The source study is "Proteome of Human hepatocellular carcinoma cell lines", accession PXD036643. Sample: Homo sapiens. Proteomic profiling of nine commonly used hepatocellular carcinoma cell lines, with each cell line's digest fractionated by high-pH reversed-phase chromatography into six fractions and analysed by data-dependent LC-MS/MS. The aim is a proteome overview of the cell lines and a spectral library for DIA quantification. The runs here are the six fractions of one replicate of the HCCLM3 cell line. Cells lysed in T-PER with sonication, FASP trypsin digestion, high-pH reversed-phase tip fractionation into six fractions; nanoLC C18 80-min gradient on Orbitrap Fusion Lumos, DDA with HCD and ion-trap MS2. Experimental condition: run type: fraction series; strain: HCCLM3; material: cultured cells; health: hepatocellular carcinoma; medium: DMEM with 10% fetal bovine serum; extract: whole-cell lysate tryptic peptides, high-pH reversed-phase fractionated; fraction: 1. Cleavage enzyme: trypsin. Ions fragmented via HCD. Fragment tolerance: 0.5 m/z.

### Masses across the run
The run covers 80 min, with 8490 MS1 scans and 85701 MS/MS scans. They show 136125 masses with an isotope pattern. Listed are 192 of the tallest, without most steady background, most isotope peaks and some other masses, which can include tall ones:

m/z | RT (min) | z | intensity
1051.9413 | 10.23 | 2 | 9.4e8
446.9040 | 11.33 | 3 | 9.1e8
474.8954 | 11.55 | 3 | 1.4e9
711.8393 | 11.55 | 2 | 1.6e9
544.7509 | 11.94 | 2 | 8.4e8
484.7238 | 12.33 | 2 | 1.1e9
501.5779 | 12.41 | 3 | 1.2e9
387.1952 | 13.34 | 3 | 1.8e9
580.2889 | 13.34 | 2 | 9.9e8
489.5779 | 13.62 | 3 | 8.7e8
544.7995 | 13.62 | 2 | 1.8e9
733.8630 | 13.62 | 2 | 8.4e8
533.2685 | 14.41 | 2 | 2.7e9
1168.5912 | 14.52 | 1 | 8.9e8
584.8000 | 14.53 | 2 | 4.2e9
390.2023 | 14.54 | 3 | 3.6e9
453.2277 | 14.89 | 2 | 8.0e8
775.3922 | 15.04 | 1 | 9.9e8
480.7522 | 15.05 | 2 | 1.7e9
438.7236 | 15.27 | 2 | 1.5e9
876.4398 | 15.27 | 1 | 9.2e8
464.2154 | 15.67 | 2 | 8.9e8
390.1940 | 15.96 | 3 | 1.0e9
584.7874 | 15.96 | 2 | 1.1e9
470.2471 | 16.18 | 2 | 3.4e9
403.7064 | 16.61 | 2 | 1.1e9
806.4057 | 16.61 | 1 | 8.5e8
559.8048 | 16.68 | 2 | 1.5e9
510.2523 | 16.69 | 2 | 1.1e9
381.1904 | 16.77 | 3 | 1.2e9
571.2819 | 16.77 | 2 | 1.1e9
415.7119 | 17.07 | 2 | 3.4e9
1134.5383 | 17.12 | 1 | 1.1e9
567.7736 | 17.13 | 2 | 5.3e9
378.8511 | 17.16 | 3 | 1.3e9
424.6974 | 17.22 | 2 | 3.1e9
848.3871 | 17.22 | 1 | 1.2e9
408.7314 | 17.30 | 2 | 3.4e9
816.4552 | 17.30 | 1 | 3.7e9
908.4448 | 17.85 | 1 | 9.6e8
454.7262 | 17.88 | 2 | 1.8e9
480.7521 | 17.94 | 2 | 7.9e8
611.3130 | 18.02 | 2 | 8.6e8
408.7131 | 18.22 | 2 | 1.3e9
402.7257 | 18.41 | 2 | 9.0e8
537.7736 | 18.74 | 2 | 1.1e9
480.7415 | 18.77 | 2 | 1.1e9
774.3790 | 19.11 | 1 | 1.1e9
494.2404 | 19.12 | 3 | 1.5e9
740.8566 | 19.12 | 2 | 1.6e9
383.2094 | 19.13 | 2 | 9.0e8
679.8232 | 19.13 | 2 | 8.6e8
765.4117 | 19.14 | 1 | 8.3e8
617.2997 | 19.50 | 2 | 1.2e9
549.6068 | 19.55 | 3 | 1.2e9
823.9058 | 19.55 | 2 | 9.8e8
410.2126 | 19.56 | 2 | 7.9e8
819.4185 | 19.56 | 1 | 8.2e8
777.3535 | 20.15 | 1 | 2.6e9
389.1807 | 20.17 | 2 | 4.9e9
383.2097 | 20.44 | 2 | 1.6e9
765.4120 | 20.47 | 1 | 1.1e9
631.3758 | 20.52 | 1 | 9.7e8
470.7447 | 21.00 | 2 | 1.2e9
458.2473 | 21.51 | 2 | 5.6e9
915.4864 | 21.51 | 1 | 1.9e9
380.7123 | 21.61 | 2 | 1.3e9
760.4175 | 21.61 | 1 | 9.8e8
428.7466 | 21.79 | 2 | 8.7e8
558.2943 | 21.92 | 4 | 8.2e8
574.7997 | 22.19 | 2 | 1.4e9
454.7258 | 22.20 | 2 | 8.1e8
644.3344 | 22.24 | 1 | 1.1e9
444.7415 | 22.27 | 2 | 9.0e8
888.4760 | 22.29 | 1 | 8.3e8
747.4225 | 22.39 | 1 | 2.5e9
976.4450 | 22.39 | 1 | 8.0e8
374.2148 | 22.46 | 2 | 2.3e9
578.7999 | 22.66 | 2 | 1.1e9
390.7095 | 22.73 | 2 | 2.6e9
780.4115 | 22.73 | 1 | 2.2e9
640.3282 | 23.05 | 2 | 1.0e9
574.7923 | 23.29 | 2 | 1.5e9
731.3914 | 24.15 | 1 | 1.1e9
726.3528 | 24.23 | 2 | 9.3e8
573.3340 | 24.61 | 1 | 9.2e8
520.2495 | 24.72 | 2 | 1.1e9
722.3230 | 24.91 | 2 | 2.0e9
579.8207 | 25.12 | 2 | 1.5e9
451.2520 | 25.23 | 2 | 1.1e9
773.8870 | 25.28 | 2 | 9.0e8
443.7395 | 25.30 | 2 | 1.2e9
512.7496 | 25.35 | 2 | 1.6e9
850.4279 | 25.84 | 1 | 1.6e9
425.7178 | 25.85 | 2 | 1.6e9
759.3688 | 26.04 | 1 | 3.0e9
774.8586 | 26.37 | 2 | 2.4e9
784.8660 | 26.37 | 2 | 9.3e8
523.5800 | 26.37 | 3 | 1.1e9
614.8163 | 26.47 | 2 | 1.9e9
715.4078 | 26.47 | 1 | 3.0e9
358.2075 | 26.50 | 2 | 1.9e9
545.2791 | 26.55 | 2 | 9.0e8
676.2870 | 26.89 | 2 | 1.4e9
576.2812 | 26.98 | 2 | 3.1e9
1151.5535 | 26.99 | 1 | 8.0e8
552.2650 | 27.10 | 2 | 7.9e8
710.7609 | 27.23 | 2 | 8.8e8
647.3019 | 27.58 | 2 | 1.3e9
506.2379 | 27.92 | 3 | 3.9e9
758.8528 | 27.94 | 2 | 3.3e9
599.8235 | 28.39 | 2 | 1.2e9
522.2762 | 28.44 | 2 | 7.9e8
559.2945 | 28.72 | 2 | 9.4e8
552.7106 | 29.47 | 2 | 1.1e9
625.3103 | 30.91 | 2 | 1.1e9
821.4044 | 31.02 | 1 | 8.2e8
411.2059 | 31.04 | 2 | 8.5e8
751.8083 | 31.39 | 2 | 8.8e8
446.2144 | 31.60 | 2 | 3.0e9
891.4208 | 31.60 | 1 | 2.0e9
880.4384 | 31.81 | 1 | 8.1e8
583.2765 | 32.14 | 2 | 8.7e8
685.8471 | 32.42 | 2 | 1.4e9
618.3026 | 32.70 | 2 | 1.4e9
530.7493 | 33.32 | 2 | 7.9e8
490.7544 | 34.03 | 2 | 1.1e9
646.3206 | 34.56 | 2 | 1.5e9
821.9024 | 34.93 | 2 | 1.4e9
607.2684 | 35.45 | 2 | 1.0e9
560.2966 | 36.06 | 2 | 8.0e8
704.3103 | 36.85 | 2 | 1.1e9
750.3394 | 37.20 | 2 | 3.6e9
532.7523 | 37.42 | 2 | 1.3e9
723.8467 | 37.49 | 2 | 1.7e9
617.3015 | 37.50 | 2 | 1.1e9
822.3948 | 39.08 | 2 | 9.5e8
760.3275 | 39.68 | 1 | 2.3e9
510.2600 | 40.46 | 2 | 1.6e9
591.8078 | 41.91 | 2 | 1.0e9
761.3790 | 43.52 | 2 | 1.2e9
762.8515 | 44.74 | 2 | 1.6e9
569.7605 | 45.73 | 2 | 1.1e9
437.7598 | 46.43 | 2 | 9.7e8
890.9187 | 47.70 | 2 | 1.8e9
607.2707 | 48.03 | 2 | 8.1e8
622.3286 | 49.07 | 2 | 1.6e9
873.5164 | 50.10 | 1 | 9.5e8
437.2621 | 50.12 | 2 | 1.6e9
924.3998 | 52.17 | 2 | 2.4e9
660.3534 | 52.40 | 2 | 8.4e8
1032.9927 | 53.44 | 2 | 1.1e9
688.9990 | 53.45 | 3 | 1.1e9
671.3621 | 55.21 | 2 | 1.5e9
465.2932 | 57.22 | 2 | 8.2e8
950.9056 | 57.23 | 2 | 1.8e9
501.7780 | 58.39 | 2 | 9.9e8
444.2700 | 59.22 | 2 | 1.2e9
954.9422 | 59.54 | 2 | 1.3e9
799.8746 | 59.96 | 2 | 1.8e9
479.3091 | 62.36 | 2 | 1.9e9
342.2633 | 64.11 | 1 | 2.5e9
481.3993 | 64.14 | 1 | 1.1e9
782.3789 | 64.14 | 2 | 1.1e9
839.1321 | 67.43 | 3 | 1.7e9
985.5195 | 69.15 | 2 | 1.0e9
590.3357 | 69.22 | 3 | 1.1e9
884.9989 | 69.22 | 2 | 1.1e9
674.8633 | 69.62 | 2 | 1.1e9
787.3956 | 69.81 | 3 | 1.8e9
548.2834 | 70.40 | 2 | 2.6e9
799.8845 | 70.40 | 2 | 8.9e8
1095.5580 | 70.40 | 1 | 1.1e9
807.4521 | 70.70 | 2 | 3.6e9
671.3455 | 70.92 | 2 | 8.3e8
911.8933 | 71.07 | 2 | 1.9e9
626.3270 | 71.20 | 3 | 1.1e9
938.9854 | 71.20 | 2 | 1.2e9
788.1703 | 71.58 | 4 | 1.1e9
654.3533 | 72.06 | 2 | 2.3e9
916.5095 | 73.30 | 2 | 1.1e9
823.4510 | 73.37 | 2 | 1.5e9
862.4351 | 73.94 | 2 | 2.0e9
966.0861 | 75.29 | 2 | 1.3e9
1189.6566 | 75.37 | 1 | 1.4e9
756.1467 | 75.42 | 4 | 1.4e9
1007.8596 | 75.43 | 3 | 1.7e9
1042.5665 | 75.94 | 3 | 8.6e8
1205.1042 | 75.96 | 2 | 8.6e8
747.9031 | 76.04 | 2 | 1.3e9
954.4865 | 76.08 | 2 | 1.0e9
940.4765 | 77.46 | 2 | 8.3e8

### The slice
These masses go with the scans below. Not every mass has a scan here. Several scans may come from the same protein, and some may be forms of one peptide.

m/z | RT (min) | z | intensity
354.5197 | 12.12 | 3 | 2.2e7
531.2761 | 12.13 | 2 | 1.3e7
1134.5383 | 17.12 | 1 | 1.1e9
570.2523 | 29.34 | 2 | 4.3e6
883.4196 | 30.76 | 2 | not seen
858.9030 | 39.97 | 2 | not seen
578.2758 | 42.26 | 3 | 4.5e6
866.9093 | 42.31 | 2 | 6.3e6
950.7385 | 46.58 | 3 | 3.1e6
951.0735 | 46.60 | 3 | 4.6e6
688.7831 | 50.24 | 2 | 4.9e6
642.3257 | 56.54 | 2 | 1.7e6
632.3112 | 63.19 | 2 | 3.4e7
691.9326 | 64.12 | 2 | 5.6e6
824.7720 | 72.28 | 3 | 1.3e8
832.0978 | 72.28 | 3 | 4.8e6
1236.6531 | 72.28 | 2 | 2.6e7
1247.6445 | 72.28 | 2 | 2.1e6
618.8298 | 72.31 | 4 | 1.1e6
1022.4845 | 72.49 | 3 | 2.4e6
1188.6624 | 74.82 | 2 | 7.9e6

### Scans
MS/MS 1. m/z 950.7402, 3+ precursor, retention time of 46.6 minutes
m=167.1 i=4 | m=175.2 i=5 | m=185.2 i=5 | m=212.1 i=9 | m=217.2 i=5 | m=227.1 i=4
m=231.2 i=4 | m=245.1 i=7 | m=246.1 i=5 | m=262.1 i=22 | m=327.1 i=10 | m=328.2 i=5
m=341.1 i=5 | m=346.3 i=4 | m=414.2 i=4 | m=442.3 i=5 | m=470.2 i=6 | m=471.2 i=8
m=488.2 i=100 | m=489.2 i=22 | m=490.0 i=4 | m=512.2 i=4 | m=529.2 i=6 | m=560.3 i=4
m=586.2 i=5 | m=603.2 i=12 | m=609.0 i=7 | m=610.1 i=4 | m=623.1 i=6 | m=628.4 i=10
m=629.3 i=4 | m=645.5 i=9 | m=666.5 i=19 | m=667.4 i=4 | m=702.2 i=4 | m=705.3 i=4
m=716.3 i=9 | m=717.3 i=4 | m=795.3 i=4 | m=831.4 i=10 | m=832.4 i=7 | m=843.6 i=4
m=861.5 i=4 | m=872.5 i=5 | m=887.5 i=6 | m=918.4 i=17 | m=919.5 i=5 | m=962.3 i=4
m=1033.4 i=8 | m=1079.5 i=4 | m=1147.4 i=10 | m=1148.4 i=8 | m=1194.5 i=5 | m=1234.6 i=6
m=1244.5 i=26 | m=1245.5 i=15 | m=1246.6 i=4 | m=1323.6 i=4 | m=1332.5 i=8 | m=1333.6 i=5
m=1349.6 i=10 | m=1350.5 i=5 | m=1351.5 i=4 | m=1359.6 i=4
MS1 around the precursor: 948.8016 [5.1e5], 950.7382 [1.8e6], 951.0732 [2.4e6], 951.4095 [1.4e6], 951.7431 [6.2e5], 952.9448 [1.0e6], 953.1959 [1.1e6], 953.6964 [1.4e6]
Ion assignments: 175.2 (y1); 262.1 (y2); 470.2 (y4-H2O); 488.2 (y4); 560.3 (b9 2+); 586.2 (y5-NH3); 603.2 (y5); 628.4 (b5-NH3); 629.3 (b5-NH3 isotope); 645.5 (b5); 666.5 (b11-H2O 2+); 716.3 (y6); 717.3 (y6 isotope); 831.4 (y7); 832.4 (y7 isotope); 861.5 (a7); 918.4 (y8); 919.5 (y8 isotope); 1033.4 (y9); 1147.4 (y10); 1148.4 (y10 isotope); 1234.6 (b10); 1244.5 (y11); 1245.5 (y11 isotope); 1332.5 (b11-NH3); 1333.6 (b11-NH3 isotope); 1349.6 (b11); 1350.5 (b11 isotope); 1359.6 (y12)
Shortlist:
1. QSC[Carbamidomethyl]LRPFTEDDAADPNDSDIDPESR (0.99)
Protein: Phospholipid-transporting ATPase ABCA1 (ABCA1, O95477)

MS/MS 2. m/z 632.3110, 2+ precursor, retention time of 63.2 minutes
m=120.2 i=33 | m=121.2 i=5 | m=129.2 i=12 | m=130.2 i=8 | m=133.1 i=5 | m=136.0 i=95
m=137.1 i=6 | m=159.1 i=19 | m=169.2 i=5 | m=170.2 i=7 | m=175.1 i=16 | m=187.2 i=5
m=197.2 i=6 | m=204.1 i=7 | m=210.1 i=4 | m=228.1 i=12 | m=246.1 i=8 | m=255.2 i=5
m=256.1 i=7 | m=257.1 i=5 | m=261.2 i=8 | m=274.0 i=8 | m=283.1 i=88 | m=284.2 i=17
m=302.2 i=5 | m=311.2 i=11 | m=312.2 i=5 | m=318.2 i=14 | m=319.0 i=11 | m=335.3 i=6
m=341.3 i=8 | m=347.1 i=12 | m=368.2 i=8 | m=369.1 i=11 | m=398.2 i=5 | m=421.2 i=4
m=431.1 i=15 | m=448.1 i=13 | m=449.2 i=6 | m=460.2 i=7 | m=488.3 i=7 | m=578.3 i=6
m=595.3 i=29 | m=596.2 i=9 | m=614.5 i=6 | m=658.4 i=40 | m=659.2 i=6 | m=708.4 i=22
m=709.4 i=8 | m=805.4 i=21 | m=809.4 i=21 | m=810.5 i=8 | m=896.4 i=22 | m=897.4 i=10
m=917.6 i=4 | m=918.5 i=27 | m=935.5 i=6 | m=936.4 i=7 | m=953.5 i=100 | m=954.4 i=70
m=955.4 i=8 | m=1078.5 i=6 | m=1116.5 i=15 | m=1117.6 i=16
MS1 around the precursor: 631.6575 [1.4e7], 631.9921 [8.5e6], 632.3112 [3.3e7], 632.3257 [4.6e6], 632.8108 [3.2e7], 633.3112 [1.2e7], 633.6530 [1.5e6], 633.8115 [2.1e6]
Ion assignments: 136.0 (imm. Y); 175.1 (y1); 283.1 (a2); 311.2 (b2); 318.2 (y2-NH3); 335.3 (y2); 368.2 (b3); 431.1 (y3-NH3); 448.1 (y3); 578.3 (y4-NH3); 595.3 (y4); 596.2 (y4 isotope); 708.4 (y5); 709.4 (y5 isotope); 809.4 (y6); 810.5 (y6 isotope); 896.4 (y7); 897.4 (y7 isotope); 935.5 (y8-H2O); 936.4 (y8-NH3); 953.5 (y8); 954.4 (y8 isotope); 1116.5 (y9)
Shortlist:
1. FYGSTLFLC[Carbamidomethyl]R (0.99)
Protein: Fatty acid synthase (FASN, P49327)

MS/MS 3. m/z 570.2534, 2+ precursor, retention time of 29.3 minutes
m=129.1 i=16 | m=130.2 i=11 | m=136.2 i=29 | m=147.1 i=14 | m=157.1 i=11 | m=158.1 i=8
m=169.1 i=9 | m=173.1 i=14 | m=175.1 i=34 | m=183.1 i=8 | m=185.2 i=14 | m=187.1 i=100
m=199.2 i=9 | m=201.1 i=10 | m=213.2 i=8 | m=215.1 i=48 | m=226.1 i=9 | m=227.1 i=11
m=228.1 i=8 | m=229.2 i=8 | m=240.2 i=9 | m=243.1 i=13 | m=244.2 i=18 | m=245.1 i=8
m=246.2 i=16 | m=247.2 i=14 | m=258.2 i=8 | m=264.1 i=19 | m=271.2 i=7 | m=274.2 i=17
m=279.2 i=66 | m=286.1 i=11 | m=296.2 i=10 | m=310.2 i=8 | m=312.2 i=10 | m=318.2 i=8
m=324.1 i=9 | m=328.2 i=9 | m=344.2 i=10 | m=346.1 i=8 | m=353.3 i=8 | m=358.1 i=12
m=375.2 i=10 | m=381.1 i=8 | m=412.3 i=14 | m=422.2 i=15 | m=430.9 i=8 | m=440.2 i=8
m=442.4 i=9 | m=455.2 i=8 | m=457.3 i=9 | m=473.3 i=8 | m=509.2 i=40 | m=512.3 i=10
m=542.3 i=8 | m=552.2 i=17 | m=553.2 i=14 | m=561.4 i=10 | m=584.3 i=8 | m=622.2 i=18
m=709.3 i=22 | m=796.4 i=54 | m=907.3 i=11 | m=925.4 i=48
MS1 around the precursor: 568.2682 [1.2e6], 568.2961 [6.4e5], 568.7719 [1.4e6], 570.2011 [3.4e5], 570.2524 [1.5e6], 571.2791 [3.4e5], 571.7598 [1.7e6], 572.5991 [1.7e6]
Ion assignments: 157.1 (y1-H2O); 175.1 (y1); 187.1 (a2); 215.1 (b2); 318.2 (y2-NH3); 344.2 (b3); 346.1 (y6-H2O 2+); 422.2 (y3); 509.2 (y4); 561.4 (prec-H2O 2+); 622.2 (y5); 709.3 (y6); 796.4 (y7); 925.4 (y8)
Shortlist:
1. DVESSLSSC[Carbamidomethyl]R (0.99)
Protein: Phospholipid-transporting ATPase ABCA1 (ABCA1, O95477)

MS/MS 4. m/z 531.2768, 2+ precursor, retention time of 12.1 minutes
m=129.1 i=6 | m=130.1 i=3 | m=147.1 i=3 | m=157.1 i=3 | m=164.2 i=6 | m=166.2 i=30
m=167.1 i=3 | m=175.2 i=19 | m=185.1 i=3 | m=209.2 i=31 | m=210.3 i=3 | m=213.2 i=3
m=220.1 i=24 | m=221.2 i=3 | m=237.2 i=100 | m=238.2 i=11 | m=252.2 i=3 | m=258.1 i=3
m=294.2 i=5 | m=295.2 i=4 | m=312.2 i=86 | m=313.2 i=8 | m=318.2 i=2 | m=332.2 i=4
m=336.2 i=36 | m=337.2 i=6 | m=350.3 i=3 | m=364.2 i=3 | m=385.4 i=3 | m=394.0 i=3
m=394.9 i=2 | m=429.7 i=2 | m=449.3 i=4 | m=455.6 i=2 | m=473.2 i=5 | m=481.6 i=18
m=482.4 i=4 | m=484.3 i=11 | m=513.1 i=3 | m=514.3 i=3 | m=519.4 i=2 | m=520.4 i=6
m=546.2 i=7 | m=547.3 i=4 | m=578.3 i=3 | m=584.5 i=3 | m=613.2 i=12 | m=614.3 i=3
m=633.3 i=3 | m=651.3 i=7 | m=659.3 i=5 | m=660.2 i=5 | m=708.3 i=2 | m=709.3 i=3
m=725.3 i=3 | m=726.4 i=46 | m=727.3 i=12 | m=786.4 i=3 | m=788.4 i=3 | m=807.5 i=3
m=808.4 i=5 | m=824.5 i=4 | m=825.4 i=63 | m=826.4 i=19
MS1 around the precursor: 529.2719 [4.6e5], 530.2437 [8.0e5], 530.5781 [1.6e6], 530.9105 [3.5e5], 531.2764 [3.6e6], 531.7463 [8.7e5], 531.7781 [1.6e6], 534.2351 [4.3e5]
Ion assignments: 157.1 (y1-H2O); 175.2 (y1); 209.2 (a2); 220.1 (b2-NH3); 237.2 (b2); 294.2 (y2-H2O); 312.2 (y2); 318.2 (b3-H2O); 336.2 (b3); 449.3 (b4); 481.6 (y8 2+); 484.3 (y4); 578.3 (b5); 613.2 (y5); 614.3 (y5 isotope); 708.3 (y6-H2O); 709.3 (y6-NH3); 726.4 (y6); 727.3 (y6 isotope); 807.5 (y7-H2O); 808.4 (y7-NH3); 825.4 (y7); 826.4 (y7 isotope)
Shortlist:
1. VHVIEGDHR (0.99)
Protein: Fatty acid synthase (FASN, P49327) (or a close relative)

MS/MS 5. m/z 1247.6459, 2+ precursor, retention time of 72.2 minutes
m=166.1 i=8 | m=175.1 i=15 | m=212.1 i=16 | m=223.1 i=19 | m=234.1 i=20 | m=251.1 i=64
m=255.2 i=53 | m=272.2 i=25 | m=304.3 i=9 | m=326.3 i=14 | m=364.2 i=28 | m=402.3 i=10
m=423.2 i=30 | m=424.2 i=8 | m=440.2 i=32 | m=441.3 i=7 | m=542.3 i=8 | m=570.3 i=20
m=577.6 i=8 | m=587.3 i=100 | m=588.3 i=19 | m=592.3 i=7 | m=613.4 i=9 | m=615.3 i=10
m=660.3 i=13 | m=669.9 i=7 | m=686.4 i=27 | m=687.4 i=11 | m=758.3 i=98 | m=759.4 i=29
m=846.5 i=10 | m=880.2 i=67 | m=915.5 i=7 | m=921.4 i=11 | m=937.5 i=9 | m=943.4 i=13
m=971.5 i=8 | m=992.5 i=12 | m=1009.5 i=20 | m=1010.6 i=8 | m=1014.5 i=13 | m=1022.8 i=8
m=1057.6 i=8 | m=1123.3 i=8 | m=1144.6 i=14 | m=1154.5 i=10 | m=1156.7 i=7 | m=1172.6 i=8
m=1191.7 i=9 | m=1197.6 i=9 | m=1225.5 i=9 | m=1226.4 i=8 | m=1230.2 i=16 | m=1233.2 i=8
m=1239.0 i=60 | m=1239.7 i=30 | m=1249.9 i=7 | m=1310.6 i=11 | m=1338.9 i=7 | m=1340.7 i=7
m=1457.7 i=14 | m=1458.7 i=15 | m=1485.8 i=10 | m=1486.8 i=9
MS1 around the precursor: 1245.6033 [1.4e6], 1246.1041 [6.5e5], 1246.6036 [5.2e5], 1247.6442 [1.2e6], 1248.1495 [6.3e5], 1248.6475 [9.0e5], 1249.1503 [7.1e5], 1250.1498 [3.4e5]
Ion assignments: 175.1 (y1); 223.1 (a2); 234.1 (b2-NH3); 251.1 (b2); 272.2 (y2); 364.2 (b3); 423.2 (y4-NH3 or a4); 440.2 (y4); 441.3 (y4 isotope); 570.3 (y5-NH3); 587.3 (y5); 588.3 (y5 isotope); 613.4 (b12 2+); 669.9 (b13 2+); 758.3 (b7); 759.4 (b7 isotope); 915.5 (a9); 937.5 (y17 2+); 943.4 (b9); 992.5 (y9-NH3); 1009.5 (y9); 1010.6 (y9 isotope); 1154.5 (b11); 1156.7 (y10); 1197.6 (a12); 1225.5 (b12); 1226.4 (b12 isotope); 1239.0 (prec-H2O 2+); 1310.6 (a13); 1340.7 (y12); 1457.7 (a14); 1485.8 (b14); 1486.8 (b14 isotope)
Shortlist:
1. LHLSGIDANPNALFPPVEFPAPR + a sodium ion in place of a proton (+21.982 Da) (site open) (0.90)
Protein: Fatty acid synthase (FASN, P49327)

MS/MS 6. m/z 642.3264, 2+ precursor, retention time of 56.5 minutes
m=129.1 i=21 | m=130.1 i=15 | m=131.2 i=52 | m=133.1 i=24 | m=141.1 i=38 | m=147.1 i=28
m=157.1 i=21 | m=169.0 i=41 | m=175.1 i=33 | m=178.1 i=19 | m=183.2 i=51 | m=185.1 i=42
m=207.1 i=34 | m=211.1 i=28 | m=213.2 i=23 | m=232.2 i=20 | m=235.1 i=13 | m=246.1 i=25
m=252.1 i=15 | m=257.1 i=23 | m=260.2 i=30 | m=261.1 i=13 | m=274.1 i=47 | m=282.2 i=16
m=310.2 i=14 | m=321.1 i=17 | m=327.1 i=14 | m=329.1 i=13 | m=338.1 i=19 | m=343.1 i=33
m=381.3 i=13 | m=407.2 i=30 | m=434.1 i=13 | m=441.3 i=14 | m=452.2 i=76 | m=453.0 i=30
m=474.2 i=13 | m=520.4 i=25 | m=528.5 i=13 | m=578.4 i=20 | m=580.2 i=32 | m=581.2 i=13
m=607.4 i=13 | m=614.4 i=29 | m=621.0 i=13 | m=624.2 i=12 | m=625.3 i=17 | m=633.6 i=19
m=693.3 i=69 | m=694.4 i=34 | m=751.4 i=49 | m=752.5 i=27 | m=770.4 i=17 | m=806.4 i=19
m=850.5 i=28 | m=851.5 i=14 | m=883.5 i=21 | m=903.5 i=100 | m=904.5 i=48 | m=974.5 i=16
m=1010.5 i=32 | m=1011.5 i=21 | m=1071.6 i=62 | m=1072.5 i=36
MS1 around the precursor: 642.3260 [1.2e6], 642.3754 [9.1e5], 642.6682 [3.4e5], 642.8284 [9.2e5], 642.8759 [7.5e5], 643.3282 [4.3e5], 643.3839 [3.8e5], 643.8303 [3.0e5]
Ion assignments: 129.1 (y1-H2O); 147.1 (y1); 246.1 (a2); 260.2 (y2); 274.1 (b2); 407.2 (y3); 434.1 (b3); 520.4 (y4); 607.4 (y5); 694.4 (y6); 751.4 (y7); 752.5 (y7 isotope); 850.5 (y8); 851.5 (y8 isotope); 1010.5 (y9); 1011.5 (y9 isotope)
Shortlist:
1. LC[Carbamidomethyl]C[Carbamidomethyl]VGSSLFLK (0.99)
Protein: Phospholipid-transporting ATPase ABCA1 (ABCA1, O95477)

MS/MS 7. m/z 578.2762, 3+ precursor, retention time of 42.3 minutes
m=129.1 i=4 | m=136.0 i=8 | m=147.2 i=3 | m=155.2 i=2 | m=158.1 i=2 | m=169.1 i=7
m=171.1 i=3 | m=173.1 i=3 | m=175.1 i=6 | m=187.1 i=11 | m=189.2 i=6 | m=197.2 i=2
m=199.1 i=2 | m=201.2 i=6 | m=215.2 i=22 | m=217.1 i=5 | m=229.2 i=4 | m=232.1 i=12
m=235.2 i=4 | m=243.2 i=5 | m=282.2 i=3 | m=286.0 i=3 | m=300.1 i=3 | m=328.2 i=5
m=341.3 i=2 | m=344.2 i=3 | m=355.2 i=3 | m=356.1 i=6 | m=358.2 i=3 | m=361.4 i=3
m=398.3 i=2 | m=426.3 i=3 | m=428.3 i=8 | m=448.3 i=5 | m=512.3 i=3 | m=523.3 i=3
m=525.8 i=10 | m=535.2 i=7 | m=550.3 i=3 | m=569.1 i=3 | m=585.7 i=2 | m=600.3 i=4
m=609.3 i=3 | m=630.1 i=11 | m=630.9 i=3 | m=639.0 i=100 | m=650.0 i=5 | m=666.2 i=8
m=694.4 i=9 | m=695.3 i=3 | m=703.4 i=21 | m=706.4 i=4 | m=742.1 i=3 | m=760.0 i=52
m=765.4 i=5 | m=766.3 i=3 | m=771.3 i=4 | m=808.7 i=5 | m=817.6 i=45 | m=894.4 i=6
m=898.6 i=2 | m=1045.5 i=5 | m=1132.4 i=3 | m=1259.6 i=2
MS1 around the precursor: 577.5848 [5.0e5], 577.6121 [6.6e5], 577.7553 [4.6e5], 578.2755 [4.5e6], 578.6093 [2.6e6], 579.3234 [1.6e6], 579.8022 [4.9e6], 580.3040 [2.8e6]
Ion assignments: 158.1 (y1-NH3); 175.1 (y1); 187.1 (a2); 215.2 (b2); 232.1 (y2); 300.1 (a3); 328.2 (b3); 344.2 (y3-NH3); 535.2 (y5); 630.1 (y11-H2O 2+ or y11-NH3 2+); 639.0 (y11 2+); 666.2 (y6); 694.4 (y12-H2O 2+); 703.4 (y12 2+); 760.0 (y13 2+); 765.4 (y7); 766.3 (y7 isotope); 817.6 (y14 2+); 894.4 (y8)
Shortlist:
1. VDLEPEREVMSSEGR (0.99)
Protein: Ras-related protein Rap-2c (RAP2C, Q9Y3L5)

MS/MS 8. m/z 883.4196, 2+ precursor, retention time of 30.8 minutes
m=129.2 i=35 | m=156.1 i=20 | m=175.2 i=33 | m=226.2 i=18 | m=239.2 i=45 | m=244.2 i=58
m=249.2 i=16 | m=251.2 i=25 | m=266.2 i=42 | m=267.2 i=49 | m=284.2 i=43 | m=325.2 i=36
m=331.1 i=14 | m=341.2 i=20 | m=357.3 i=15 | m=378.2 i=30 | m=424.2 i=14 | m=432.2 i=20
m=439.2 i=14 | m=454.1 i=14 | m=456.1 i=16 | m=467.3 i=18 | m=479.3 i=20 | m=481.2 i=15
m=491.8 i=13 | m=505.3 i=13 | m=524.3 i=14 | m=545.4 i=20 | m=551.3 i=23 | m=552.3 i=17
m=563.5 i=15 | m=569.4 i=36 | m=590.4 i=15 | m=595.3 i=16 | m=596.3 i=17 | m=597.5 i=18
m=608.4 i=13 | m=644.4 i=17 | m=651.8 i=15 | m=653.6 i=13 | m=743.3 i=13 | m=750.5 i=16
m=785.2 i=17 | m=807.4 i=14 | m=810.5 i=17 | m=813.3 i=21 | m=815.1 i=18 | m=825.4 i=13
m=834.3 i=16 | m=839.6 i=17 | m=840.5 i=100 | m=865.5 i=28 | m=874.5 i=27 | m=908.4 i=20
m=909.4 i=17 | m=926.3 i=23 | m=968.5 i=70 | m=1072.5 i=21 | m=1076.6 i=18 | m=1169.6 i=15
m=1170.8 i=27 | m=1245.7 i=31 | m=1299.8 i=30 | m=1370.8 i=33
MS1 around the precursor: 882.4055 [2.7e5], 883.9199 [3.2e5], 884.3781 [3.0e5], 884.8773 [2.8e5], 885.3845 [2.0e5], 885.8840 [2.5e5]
Ion assignments: 129.2 (y1-H2O); 226.2 (b2-H2O); 244.2 (b2); 266.2 (y2-H2O); 267.2 (y2-NH3); 284.2 (y2); 331.1 (b3); 467.3 (y4-NH3); 597.5 (y5); 810.5 (b14 2+); 813.3 (b7); 840.5 (y7); 874.5 (prec-H2O 2+); 908.4 (b8-H2O); 926.3 (b8); 1169.6 (b10)
Shortlist:
1. DQSDDDHLKDLSLHK (0.99)
Protein: Phospholipid-transporting ATPase ABCA1 (ABCA1, O95477)

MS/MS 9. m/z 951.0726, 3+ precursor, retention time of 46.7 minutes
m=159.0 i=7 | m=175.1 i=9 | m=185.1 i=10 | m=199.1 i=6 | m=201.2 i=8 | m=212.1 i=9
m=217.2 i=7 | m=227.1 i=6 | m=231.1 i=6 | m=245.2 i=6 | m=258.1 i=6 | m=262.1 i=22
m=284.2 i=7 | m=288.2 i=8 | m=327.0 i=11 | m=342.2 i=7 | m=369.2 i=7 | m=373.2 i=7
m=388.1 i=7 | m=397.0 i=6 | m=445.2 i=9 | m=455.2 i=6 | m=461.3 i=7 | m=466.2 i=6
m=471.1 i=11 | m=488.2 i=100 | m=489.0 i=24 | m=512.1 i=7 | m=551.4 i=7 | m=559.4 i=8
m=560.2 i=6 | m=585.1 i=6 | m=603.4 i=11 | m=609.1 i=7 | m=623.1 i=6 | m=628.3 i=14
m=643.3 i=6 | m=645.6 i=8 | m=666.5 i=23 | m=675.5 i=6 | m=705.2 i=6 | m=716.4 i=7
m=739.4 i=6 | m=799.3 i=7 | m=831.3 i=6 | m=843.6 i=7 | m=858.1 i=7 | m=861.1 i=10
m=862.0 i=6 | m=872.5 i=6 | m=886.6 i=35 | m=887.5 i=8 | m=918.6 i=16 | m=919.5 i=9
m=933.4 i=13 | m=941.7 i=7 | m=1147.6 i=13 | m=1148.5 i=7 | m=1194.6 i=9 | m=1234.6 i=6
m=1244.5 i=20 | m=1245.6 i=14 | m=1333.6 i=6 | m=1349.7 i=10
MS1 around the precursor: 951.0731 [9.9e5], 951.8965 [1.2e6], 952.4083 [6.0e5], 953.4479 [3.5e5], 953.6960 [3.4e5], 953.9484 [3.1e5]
Ion assignments: 175.1 (y1); 199.1 (b2-NH3); 262.1 (y2); 373.2 (y3-H2O); 445.2 (b7 2+); 461.3 (a4); 488.2 (y4); 489.0 (y4 isotope); 603.4 (y5); 623.1 (y11 2+); 628.3 (b5-NH3); 666.5 (b11-H2O 2+); 675.5 (b11 2+); 716.4 (y6); 831.3 (y7); 843.6 (b15-H2O 2+); 872.5 (b7-NH3); 918.6 (y8); 919.5 (y8 isotope); 1147.6 (y10); 1148.5 (y10 isotope); 1234.6 (b10); 1244.5 (y11); 1245.6 (y11 isotope); 1349.7 (b11)
Shortlist:
1. QSC[Carbamidomethyl]LRPFTEDDAADPNDSDIDPESR selected as M+1 (0.98)
Protein: Phospholipid-transporting ATPase ABCA1 (ABCA1, O95477)

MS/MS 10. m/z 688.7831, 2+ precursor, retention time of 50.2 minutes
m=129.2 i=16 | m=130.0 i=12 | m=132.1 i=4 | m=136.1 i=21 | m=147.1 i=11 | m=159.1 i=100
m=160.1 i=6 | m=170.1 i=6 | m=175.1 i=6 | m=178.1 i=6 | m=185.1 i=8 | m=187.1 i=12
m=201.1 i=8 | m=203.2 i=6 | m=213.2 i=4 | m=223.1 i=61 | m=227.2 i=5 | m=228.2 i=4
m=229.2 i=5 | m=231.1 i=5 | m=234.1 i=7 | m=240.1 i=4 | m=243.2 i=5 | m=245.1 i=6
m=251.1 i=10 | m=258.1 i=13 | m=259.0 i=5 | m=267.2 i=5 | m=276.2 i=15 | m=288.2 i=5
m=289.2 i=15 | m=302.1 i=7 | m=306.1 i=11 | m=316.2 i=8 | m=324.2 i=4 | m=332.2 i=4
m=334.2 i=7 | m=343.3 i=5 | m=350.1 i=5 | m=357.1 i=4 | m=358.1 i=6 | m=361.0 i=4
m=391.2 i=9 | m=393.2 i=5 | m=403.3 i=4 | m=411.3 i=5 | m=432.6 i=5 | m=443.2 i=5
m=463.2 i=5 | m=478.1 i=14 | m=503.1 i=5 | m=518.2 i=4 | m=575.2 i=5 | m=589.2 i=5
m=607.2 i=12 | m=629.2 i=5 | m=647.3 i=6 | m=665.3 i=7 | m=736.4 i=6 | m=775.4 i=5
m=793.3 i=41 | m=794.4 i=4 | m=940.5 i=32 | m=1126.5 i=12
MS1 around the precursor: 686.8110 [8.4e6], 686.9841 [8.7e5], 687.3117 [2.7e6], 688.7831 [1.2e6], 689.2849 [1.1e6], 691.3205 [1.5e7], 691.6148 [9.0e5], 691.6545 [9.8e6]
Ion assignments: 129.2 (y1-H2O); 136.1 (imm. Y); 147.1 (y1); 159.1 (imm. W); 223.1 (a2); 251.1 (b2); 258.1 (y2-H2O); 276.2 (y2); 391.2 (y3); 478.1 (y4); 589.2 (y5-H2O); 607.2 (y5); 736.4 (y6); 775.4 (y7-H2O); 793.3 (y7); 794.4 (y7 isotope); 940.5 (y8); 1126.5 (y9)
Shortlist:
1. SYWFGEESDEK (0.99)
Protein: Phospholipid-transporting ATPase ABCA1 (ABCA1, O95477)

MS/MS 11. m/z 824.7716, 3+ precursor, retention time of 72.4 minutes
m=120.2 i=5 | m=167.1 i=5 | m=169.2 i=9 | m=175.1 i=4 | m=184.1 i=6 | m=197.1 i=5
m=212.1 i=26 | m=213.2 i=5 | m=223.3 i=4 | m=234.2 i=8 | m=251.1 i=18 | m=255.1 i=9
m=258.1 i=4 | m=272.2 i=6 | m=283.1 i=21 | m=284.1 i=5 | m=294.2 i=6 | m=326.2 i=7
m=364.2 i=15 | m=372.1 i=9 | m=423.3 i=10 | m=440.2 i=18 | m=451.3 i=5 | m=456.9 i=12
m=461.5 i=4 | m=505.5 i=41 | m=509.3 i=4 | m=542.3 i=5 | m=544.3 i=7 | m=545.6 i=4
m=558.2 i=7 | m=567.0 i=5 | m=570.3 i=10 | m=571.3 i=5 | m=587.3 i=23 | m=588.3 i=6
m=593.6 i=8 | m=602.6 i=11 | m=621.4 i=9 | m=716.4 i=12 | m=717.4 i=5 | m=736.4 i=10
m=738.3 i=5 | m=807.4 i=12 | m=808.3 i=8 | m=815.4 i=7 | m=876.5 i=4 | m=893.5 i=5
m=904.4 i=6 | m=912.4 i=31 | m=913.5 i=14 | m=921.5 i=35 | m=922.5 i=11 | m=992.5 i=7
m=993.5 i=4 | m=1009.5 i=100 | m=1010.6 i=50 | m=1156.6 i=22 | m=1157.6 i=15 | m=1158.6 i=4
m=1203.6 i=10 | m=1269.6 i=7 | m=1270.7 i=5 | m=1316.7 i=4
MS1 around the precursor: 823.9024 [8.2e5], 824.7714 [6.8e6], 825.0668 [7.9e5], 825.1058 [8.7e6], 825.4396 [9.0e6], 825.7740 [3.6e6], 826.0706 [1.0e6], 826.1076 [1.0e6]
Compared with scan 5, the neutral mass is about 21.98 Da lighter. Recurring here: that scan's b2, b3, y1, y2, y4, y5, y9 and y10. Shifted by that mass, divided by the ion's charge: scan 5's b7 to 736.4, b9 to 921.5, b12 to 1203.6, b12 2+ to 602.6.
Ion assignments: 120.2 (imm. F); 175.1 (y1); 251.1 (b2); 255.1 (y2-NH3 or b5 2+); 272.2 (y2); 294.2 (y5 2+); 326.2 (y3-NH3); 364.2 (b3); 423.3 (y4-NH3 or a4); 440.2 (y4); 451.3 (b4); 456.9 (y8 2+); 461.5 (b9 2+); 505.5 (y9 2+); 567.0 (b11 2+); 570.3 (y5-NH3); 571.3 (y5-NH3 isotope); 587.3 (y5); 588.3 (y5 isotope); 602.6 (b12 2+); 621.4 (b6); 716.4 (y6); 717.4 (y6 isotope); 736.4 (b7); 807.4 (b8); 808.3 (b8 isotope); 815.4 (y7); 893.5 (a9); 904.4 (b9-NH3); 912.4 (y8); 913.5 (y8 isotope); 921.5 (b9); 922.5 (b9 isotope); 992.5 (y9-NH3); 993.5 (y9-NH3 isotope); 1009.5 (y9); 1010.6 (y9 isotope); 1156.6 (y10); 1157.6 (y10 isotope); 1203.6 (b12); 1269.6 (y11); 1270.7 (y11 isotope); 1316.7 (b13)
Shortlist:
1. LHLSGIDANPNALFPPVEFPAPR (0.99)
Protein: Fatty acid synthase (FASN, P49327)

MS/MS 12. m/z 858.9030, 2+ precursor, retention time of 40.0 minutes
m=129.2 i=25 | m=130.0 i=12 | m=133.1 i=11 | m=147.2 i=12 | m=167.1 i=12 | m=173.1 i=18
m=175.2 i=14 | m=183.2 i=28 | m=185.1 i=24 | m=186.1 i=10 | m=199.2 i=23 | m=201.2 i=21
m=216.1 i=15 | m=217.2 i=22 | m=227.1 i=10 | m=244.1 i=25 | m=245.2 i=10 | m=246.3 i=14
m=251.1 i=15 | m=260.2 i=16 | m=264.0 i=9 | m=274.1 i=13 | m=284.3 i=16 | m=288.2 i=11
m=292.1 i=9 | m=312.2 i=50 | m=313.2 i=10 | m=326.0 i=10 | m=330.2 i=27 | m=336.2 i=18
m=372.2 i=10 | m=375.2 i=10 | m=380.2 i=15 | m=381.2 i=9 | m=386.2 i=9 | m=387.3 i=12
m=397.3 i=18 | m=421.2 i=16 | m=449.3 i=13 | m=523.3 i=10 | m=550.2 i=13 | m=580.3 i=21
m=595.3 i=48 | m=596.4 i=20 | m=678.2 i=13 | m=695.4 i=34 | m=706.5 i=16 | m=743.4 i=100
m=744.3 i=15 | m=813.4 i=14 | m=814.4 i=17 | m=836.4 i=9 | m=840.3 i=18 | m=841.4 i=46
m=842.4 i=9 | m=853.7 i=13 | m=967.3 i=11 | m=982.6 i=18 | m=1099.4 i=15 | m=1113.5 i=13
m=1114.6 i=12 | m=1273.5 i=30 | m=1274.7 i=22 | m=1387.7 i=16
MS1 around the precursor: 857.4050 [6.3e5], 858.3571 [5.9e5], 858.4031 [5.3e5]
Ion assignments: 129.2 (y1-H2O); 147.2 (y1); 173.1 (a2); 183.2 (b2-H2O); 201.2 (b2); 260.2 (y2); 312.2 (b3-H2O); 330.2 (b3); 380.2 (y3-NH3); 397.3 (y3); 595.3 (y5); 596.4 (y5 isotope); 706.5 (y6-H2O or a6); 836.4 (y7-NH3); 853.7 (y7); 982.6 (y8); 1113.5 (y9); 1273.5 (y10); 1274.7 (y10 isotope)
Shortlist:
1. ISEIC[Carbamidomethyl]MEEEPTHLK selected as M+1 (0.99)
Protein: Phospholipid-transporting ATPase ABCA1 (ABCA1, O95477)

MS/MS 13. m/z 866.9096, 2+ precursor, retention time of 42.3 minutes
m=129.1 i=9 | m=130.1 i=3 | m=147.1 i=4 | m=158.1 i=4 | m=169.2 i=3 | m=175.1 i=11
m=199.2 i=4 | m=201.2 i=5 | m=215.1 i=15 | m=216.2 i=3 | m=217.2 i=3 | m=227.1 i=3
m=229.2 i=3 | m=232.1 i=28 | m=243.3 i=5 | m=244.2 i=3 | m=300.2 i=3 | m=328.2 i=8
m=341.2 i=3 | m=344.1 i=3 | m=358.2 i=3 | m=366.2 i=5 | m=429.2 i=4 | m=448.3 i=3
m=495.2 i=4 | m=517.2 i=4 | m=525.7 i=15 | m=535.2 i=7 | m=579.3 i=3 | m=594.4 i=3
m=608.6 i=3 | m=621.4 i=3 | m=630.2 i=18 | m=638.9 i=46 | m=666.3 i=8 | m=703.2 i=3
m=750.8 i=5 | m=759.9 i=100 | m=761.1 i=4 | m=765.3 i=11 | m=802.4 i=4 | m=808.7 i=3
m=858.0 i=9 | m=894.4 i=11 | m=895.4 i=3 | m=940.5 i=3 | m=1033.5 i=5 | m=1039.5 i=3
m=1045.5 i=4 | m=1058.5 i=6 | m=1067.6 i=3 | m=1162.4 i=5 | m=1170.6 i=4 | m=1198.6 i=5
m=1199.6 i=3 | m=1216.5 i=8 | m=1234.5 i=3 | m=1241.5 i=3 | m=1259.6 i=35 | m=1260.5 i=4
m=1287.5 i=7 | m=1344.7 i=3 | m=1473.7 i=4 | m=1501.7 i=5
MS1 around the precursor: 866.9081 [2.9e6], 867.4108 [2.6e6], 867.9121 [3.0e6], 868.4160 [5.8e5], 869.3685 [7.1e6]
The same neutral mass as scan 7, at another charge and at about the same time. Shared peaks include scan 7's y1, y2, y5, y6, y7, y8, y11 2+ and y13 2+.
Ion assignments: 158.1 (y1-NH3); 175.1 (y1); 215.1 (b2 or y2-NH3); 232.1 (y2); 300.2 (a3); 328.2 (b3); 344.1 (y3-NH3); 429.2 (a4); 448.3 (y4); 517.2 (y5-H2O); 525.7 (y9 2+); 535.2 (y5); 630.2 (y11-H2O 2+ or y11-NH3 2+); 638.9 (y11 2+); 666.3 (y6); 759.9 (y13 2+); 765.3 (y7); 858.0 (prec-H2O 2+); 894.4 (y8); 895.4 (y8 isotope); 940.5 (a8); 1033.5 (y9-NH3); 1067.6 (b9); 1162.4 (y10-NH3); 1170.6 (a10); 1198.6 (b10); 1199.6 (b10 isotope); 1259.6 (y11-NH3); 1260.5 (y11-NH3 isotope); 1344.7 (a12); 1473.7 (a13)
Shortlist:
1. VDLEPEREVMSSEGR (0.99)
Protein: Ras-related protein Rap-2c (RAP2C, Q9Y3L5)

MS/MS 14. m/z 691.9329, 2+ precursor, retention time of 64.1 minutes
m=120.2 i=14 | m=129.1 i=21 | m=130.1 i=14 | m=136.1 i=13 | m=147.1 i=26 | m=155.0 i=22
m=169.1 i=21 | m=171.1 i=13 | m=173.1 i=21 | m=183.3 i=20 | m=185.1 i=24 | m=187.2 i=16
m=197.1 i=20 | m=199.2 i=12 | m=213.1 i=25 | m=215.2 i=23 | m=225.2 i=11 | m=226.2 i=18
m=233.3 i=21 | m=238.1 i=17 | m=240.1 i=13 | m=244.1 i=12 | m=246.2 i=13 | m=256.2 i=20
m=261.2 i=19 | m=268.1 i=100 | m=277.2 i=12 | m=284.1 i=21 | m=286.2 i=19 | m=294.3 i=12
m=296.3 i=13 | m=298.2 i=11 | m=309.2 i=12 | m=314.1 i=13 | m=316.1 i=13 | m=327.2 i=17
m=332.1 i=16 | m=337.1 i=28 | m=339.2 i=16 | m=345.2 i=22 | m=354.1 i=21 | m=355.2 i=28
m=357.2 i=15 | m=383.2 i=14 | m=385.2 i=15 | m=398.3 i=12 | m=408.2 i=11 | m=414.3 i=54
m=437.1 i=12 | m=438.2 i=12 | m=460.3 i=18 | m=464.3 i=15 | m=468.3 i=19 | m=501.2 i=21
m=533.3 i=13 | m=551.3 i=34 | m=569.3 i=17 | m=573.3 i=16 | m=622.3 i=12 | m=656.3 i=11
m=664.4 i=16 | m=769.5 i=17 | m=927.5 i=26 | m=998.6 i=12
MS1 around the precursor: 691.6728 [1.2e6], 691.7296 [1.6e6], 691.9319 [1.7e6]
Ion assignments: 129.1 (y1-H2O); 147.1 (y1); 155.0 (b2-H2O); 173.1 (b2); 246.2 (y2); 268.1 (b3-H2O); 286.2 (b3); 357.2 (a4); 385.2 (b4); 438.2 (b5-H2O); 460.3 (y4); 464.3 (y9 2+); 573.3 (y5); 927.5 (y9); 998.6 (y10)
Shortlist:
1. ATLVAPASVITIVK (0.99)
Protein: Transcription factor MafF (MAFF, Q9ULX9)

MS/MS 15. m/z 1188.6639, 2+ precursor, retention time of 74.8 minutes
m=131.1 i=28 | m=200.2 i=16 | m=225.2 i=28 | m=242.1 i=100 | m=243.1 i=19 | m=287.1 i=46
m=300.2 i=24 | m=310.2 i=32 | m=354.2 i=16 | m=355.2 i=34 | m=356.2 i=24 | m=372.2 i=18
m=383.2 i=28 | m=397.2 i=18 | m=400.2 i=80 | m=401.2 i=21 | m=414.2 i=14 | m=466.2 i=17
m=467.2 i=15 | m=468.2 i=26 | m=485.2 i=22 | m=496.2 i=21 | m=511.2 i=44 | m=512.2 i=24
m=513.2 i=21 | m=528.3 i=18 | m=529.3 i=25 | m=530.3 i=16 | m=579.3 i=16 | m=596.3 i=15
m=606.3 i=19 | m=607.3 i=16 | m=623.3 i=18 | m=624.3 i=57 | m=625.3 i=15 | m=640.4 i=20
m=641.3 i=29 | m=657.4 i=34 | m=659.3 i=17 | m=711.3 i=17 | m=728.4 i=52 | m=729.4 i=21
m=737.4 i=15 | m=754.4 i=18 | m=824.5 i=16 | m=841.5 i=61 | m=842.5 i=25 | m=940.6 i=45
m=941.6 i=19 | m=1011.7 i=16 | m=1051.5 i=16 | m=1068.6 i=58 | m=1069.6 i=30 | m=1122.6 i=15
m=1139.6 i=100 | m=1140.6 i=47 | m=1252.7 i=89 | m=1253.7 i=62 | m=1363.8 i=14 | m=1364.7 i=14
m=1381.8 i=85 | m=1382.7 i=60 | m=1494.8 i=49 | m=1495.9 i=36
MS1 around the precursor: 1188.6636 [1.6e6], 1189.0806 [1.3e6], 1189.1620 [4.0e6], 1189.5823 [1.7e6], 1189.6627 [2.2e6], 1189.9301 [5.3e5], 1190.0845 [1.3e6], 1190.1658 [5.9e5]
Ion assignments: 225.2 (b2-NH3); 242.1 (b2); 355.2 (b3); 383.2 (y3-NH3); 400.2 (y3); 401.2 (y3 isotope); 529.3 (y4); 623.3 (b6-H2O); 624.3 (b6-NH3); 625.3 (b6-NH3 isotope); 640.4 (y5-NH3); 641.3 (b6); 657.4 (y5); 711.3 (y6-NH3); 728.4 (y6); 729.4 (y6 isotope); 737.4 (b7-NH3); 754.4 (b7); 824.5 (y7-NH3); 841.5 (y7); 842.5 (y7 isotope); 940.6 (y8); 941.6 (y8 isotope); 1011.7 (y18 2+); 1051.5 (y9-NH3); 1068.6 (y9); 1069.6 (y9 isotope); 1122.6 (y10-NH3); 1139.6 (y10); 1140.6 (y10 isotope); 1252.7 (y11); 1253.7 (y11 isotope); 1363.8 (y12-H2O); 1381.8 (y12); 1382.7 (y12 isotope); 1494.8 (y13); 1495.9 (y13 isotope)
Shortlist:
1. LQLN[Deamidated]GNLQLELAQVLAQERPK (0.75)
2. LQLNGN[Deamidated]LQLELAQVLAQERPK (0.25)
Too few site-determining ions to place the modification firmly.
Protein: Fatty acid synthase (FASN, P49327)

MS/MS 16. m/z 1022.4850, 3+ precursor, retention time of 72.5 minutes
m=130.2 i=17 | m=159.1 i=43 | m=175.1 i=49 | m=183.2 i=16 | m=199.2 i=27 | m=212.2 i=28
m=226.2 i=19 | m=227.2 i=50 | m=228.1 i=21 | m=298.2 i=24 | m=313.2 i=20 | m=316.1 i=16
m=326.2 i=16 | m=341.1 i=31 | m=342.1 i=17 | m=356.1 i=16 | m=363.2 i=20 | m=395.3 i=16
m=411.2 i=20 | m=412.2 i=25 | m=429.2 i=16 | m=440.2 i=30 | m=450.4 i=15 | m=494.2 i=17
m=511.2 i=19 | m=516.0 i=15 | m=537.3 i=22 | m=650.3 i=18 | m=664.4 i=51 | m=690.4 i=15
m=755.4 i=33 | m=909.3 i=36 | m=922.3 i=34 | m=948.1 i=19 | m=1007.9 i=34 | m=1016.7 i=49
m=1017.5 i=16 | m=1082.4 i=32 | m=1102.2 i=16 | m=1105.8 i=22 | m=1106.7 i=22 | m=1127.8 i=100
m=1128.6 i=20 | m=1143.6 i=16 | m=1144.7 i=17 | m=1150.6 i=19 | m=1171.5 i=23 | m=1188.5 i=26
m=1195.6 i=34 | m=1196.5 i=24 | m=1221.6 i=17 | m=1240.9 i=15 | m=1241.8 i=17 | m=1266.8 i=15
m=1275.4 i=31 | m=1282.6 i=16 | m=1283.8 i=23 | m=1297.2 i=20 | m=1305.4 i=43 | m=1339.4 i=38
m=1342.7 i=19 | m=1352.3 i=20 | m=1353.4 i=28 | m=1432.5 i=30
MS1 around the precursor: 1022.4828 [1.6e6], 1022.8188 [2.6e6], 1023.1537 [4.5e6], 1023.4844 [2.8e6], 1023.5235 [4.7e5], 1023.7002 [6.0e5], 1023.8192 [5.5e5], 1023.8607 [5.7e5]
Ion assignments: 159.1 (imm. W); 175.1 (y1); 212.2 (b3); 363.2 (b4); 664.4 (b13 2+); 690.4 (a7); 922.3 (y8); 948.1 (y15 2+); 1016.7 (prec-H2O 3+); 1082.4 (y9); 1143.6 (a12); 1144.7 (b21 2+); 1171.5 (b12); 1195.6 (y10); 1196.5 (y10 isotope); 1342.7 (y11); 1352.3 (y23 2+); 1353.4 (b25 2+)
Shortlist:
1. GGPEVQQVPAGERPLWFIC[Carbamidomethyl]SGMGTQWR + a sodium ion in place of a proton (+21.982 Da) (site open) (0.40)
2. something unlisted (0.60)
Protein: Fatty acid synthase (FASN, P49327), if the peptide is right

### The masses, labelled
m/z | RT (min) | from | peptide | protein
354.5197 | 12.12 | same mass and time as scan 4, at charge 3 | VHVIEGDHR | FASN (or a close relative)
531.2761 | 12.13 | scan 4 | VHVIEGDHR | FASN (or a close relative)
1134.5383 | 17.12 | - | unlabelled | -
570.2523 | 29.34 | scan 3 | DVESSLSSC[Carbamidomethyl]R | ABCA1
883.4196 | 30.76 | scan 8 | DQSDDDHLKDLSLHK | ABCA1
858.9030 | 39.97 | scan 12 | ISEIC[Carbamidomethyl]MEEEPTHLK selected as M+1 | ABCA1
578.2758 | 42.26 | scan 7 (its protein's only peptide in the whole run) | VDLEPEREVMSSEGR | RAP2C (rests on one peptide)
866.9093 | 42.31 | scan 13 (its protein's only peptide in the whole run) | VDLEPEREVMSSEGR | RAP2C (rests on one peptide)
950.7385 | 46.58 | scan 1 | QSC[Carbamidomethyl]LRPFTEDDAADPNDSDIDPESR | ABCA1
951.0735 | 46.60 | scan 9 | QSC[Carbamidomethyl]LRPFTEDDAADPNDSDIDPESR selected as M+1 | ABCA1
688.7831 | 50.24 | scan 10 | SYWFGEESDEK | ABCA1
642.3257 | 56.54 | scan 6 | LC[Carbamidomethyl]C[Carbamidomethyl]VGSSLFLK | ABCA1
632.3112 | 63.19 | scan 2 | FYGSTLFLC[Carbamidomethyl]R | FASN
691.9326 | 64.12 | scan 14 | ATLVAPASVITIVK | MAFF
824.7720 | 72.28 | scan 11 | LHLSGIDANPNALFPPVEFPAPR | FASN
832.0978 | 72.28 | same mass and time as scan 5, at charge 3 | LHLSGIDANPNALFPPVEFPAPR plus a sodium ion in place of a proton (+21.982 Da), site not determined | FASN
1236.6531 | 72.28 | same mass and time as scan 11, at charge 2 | LHLSGIDANPNALFPPVEFPAPR | FASN
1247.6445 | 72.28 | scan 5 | LHLSGIDANPNALFPPVEFPAPR, carrying a sodium ion in place of a proton (+21.982 Da) at an undetermined site | FASN
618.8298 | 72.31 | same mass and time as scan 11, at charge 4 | LHLSGIDANPNALFPPVEFPAPR | FASN
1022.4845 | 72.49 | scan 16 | GGPEVQQVPAGERPLWFIC[Carbamidomethyl]SGMGTQWR + a sodium ion in place of a proton (+21.982 Da) (site open) (only a guess) | FASN, if the peptide is right
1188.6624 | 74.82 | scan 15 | LQLN[Deamidated]GNLQLELAQVLAQERPK (site uncertain) | FASN

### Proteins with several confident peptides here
- Scans 1, 3, 6, 8, 9, 10 and 12: 6 peptides of Phospholipid-transporting ATPase ABCA1 (ABCA1, O95477). These scans cover residues 863-873, 883-896, 1109-1119, 1134-1143, 1279-1303 and 2223-2237 of its 2261 residues.
- Scans 2, 4, 5, 11 and 15: 4 peptides of Fatty acid synthase (FASN, P49327). These scans cover residues 803-825, 1188-1208, 1395-1404 and 2474-2482 of its 2511 residues. 1 of the peptides could also come from a close relative. Scan 16 may belong here too.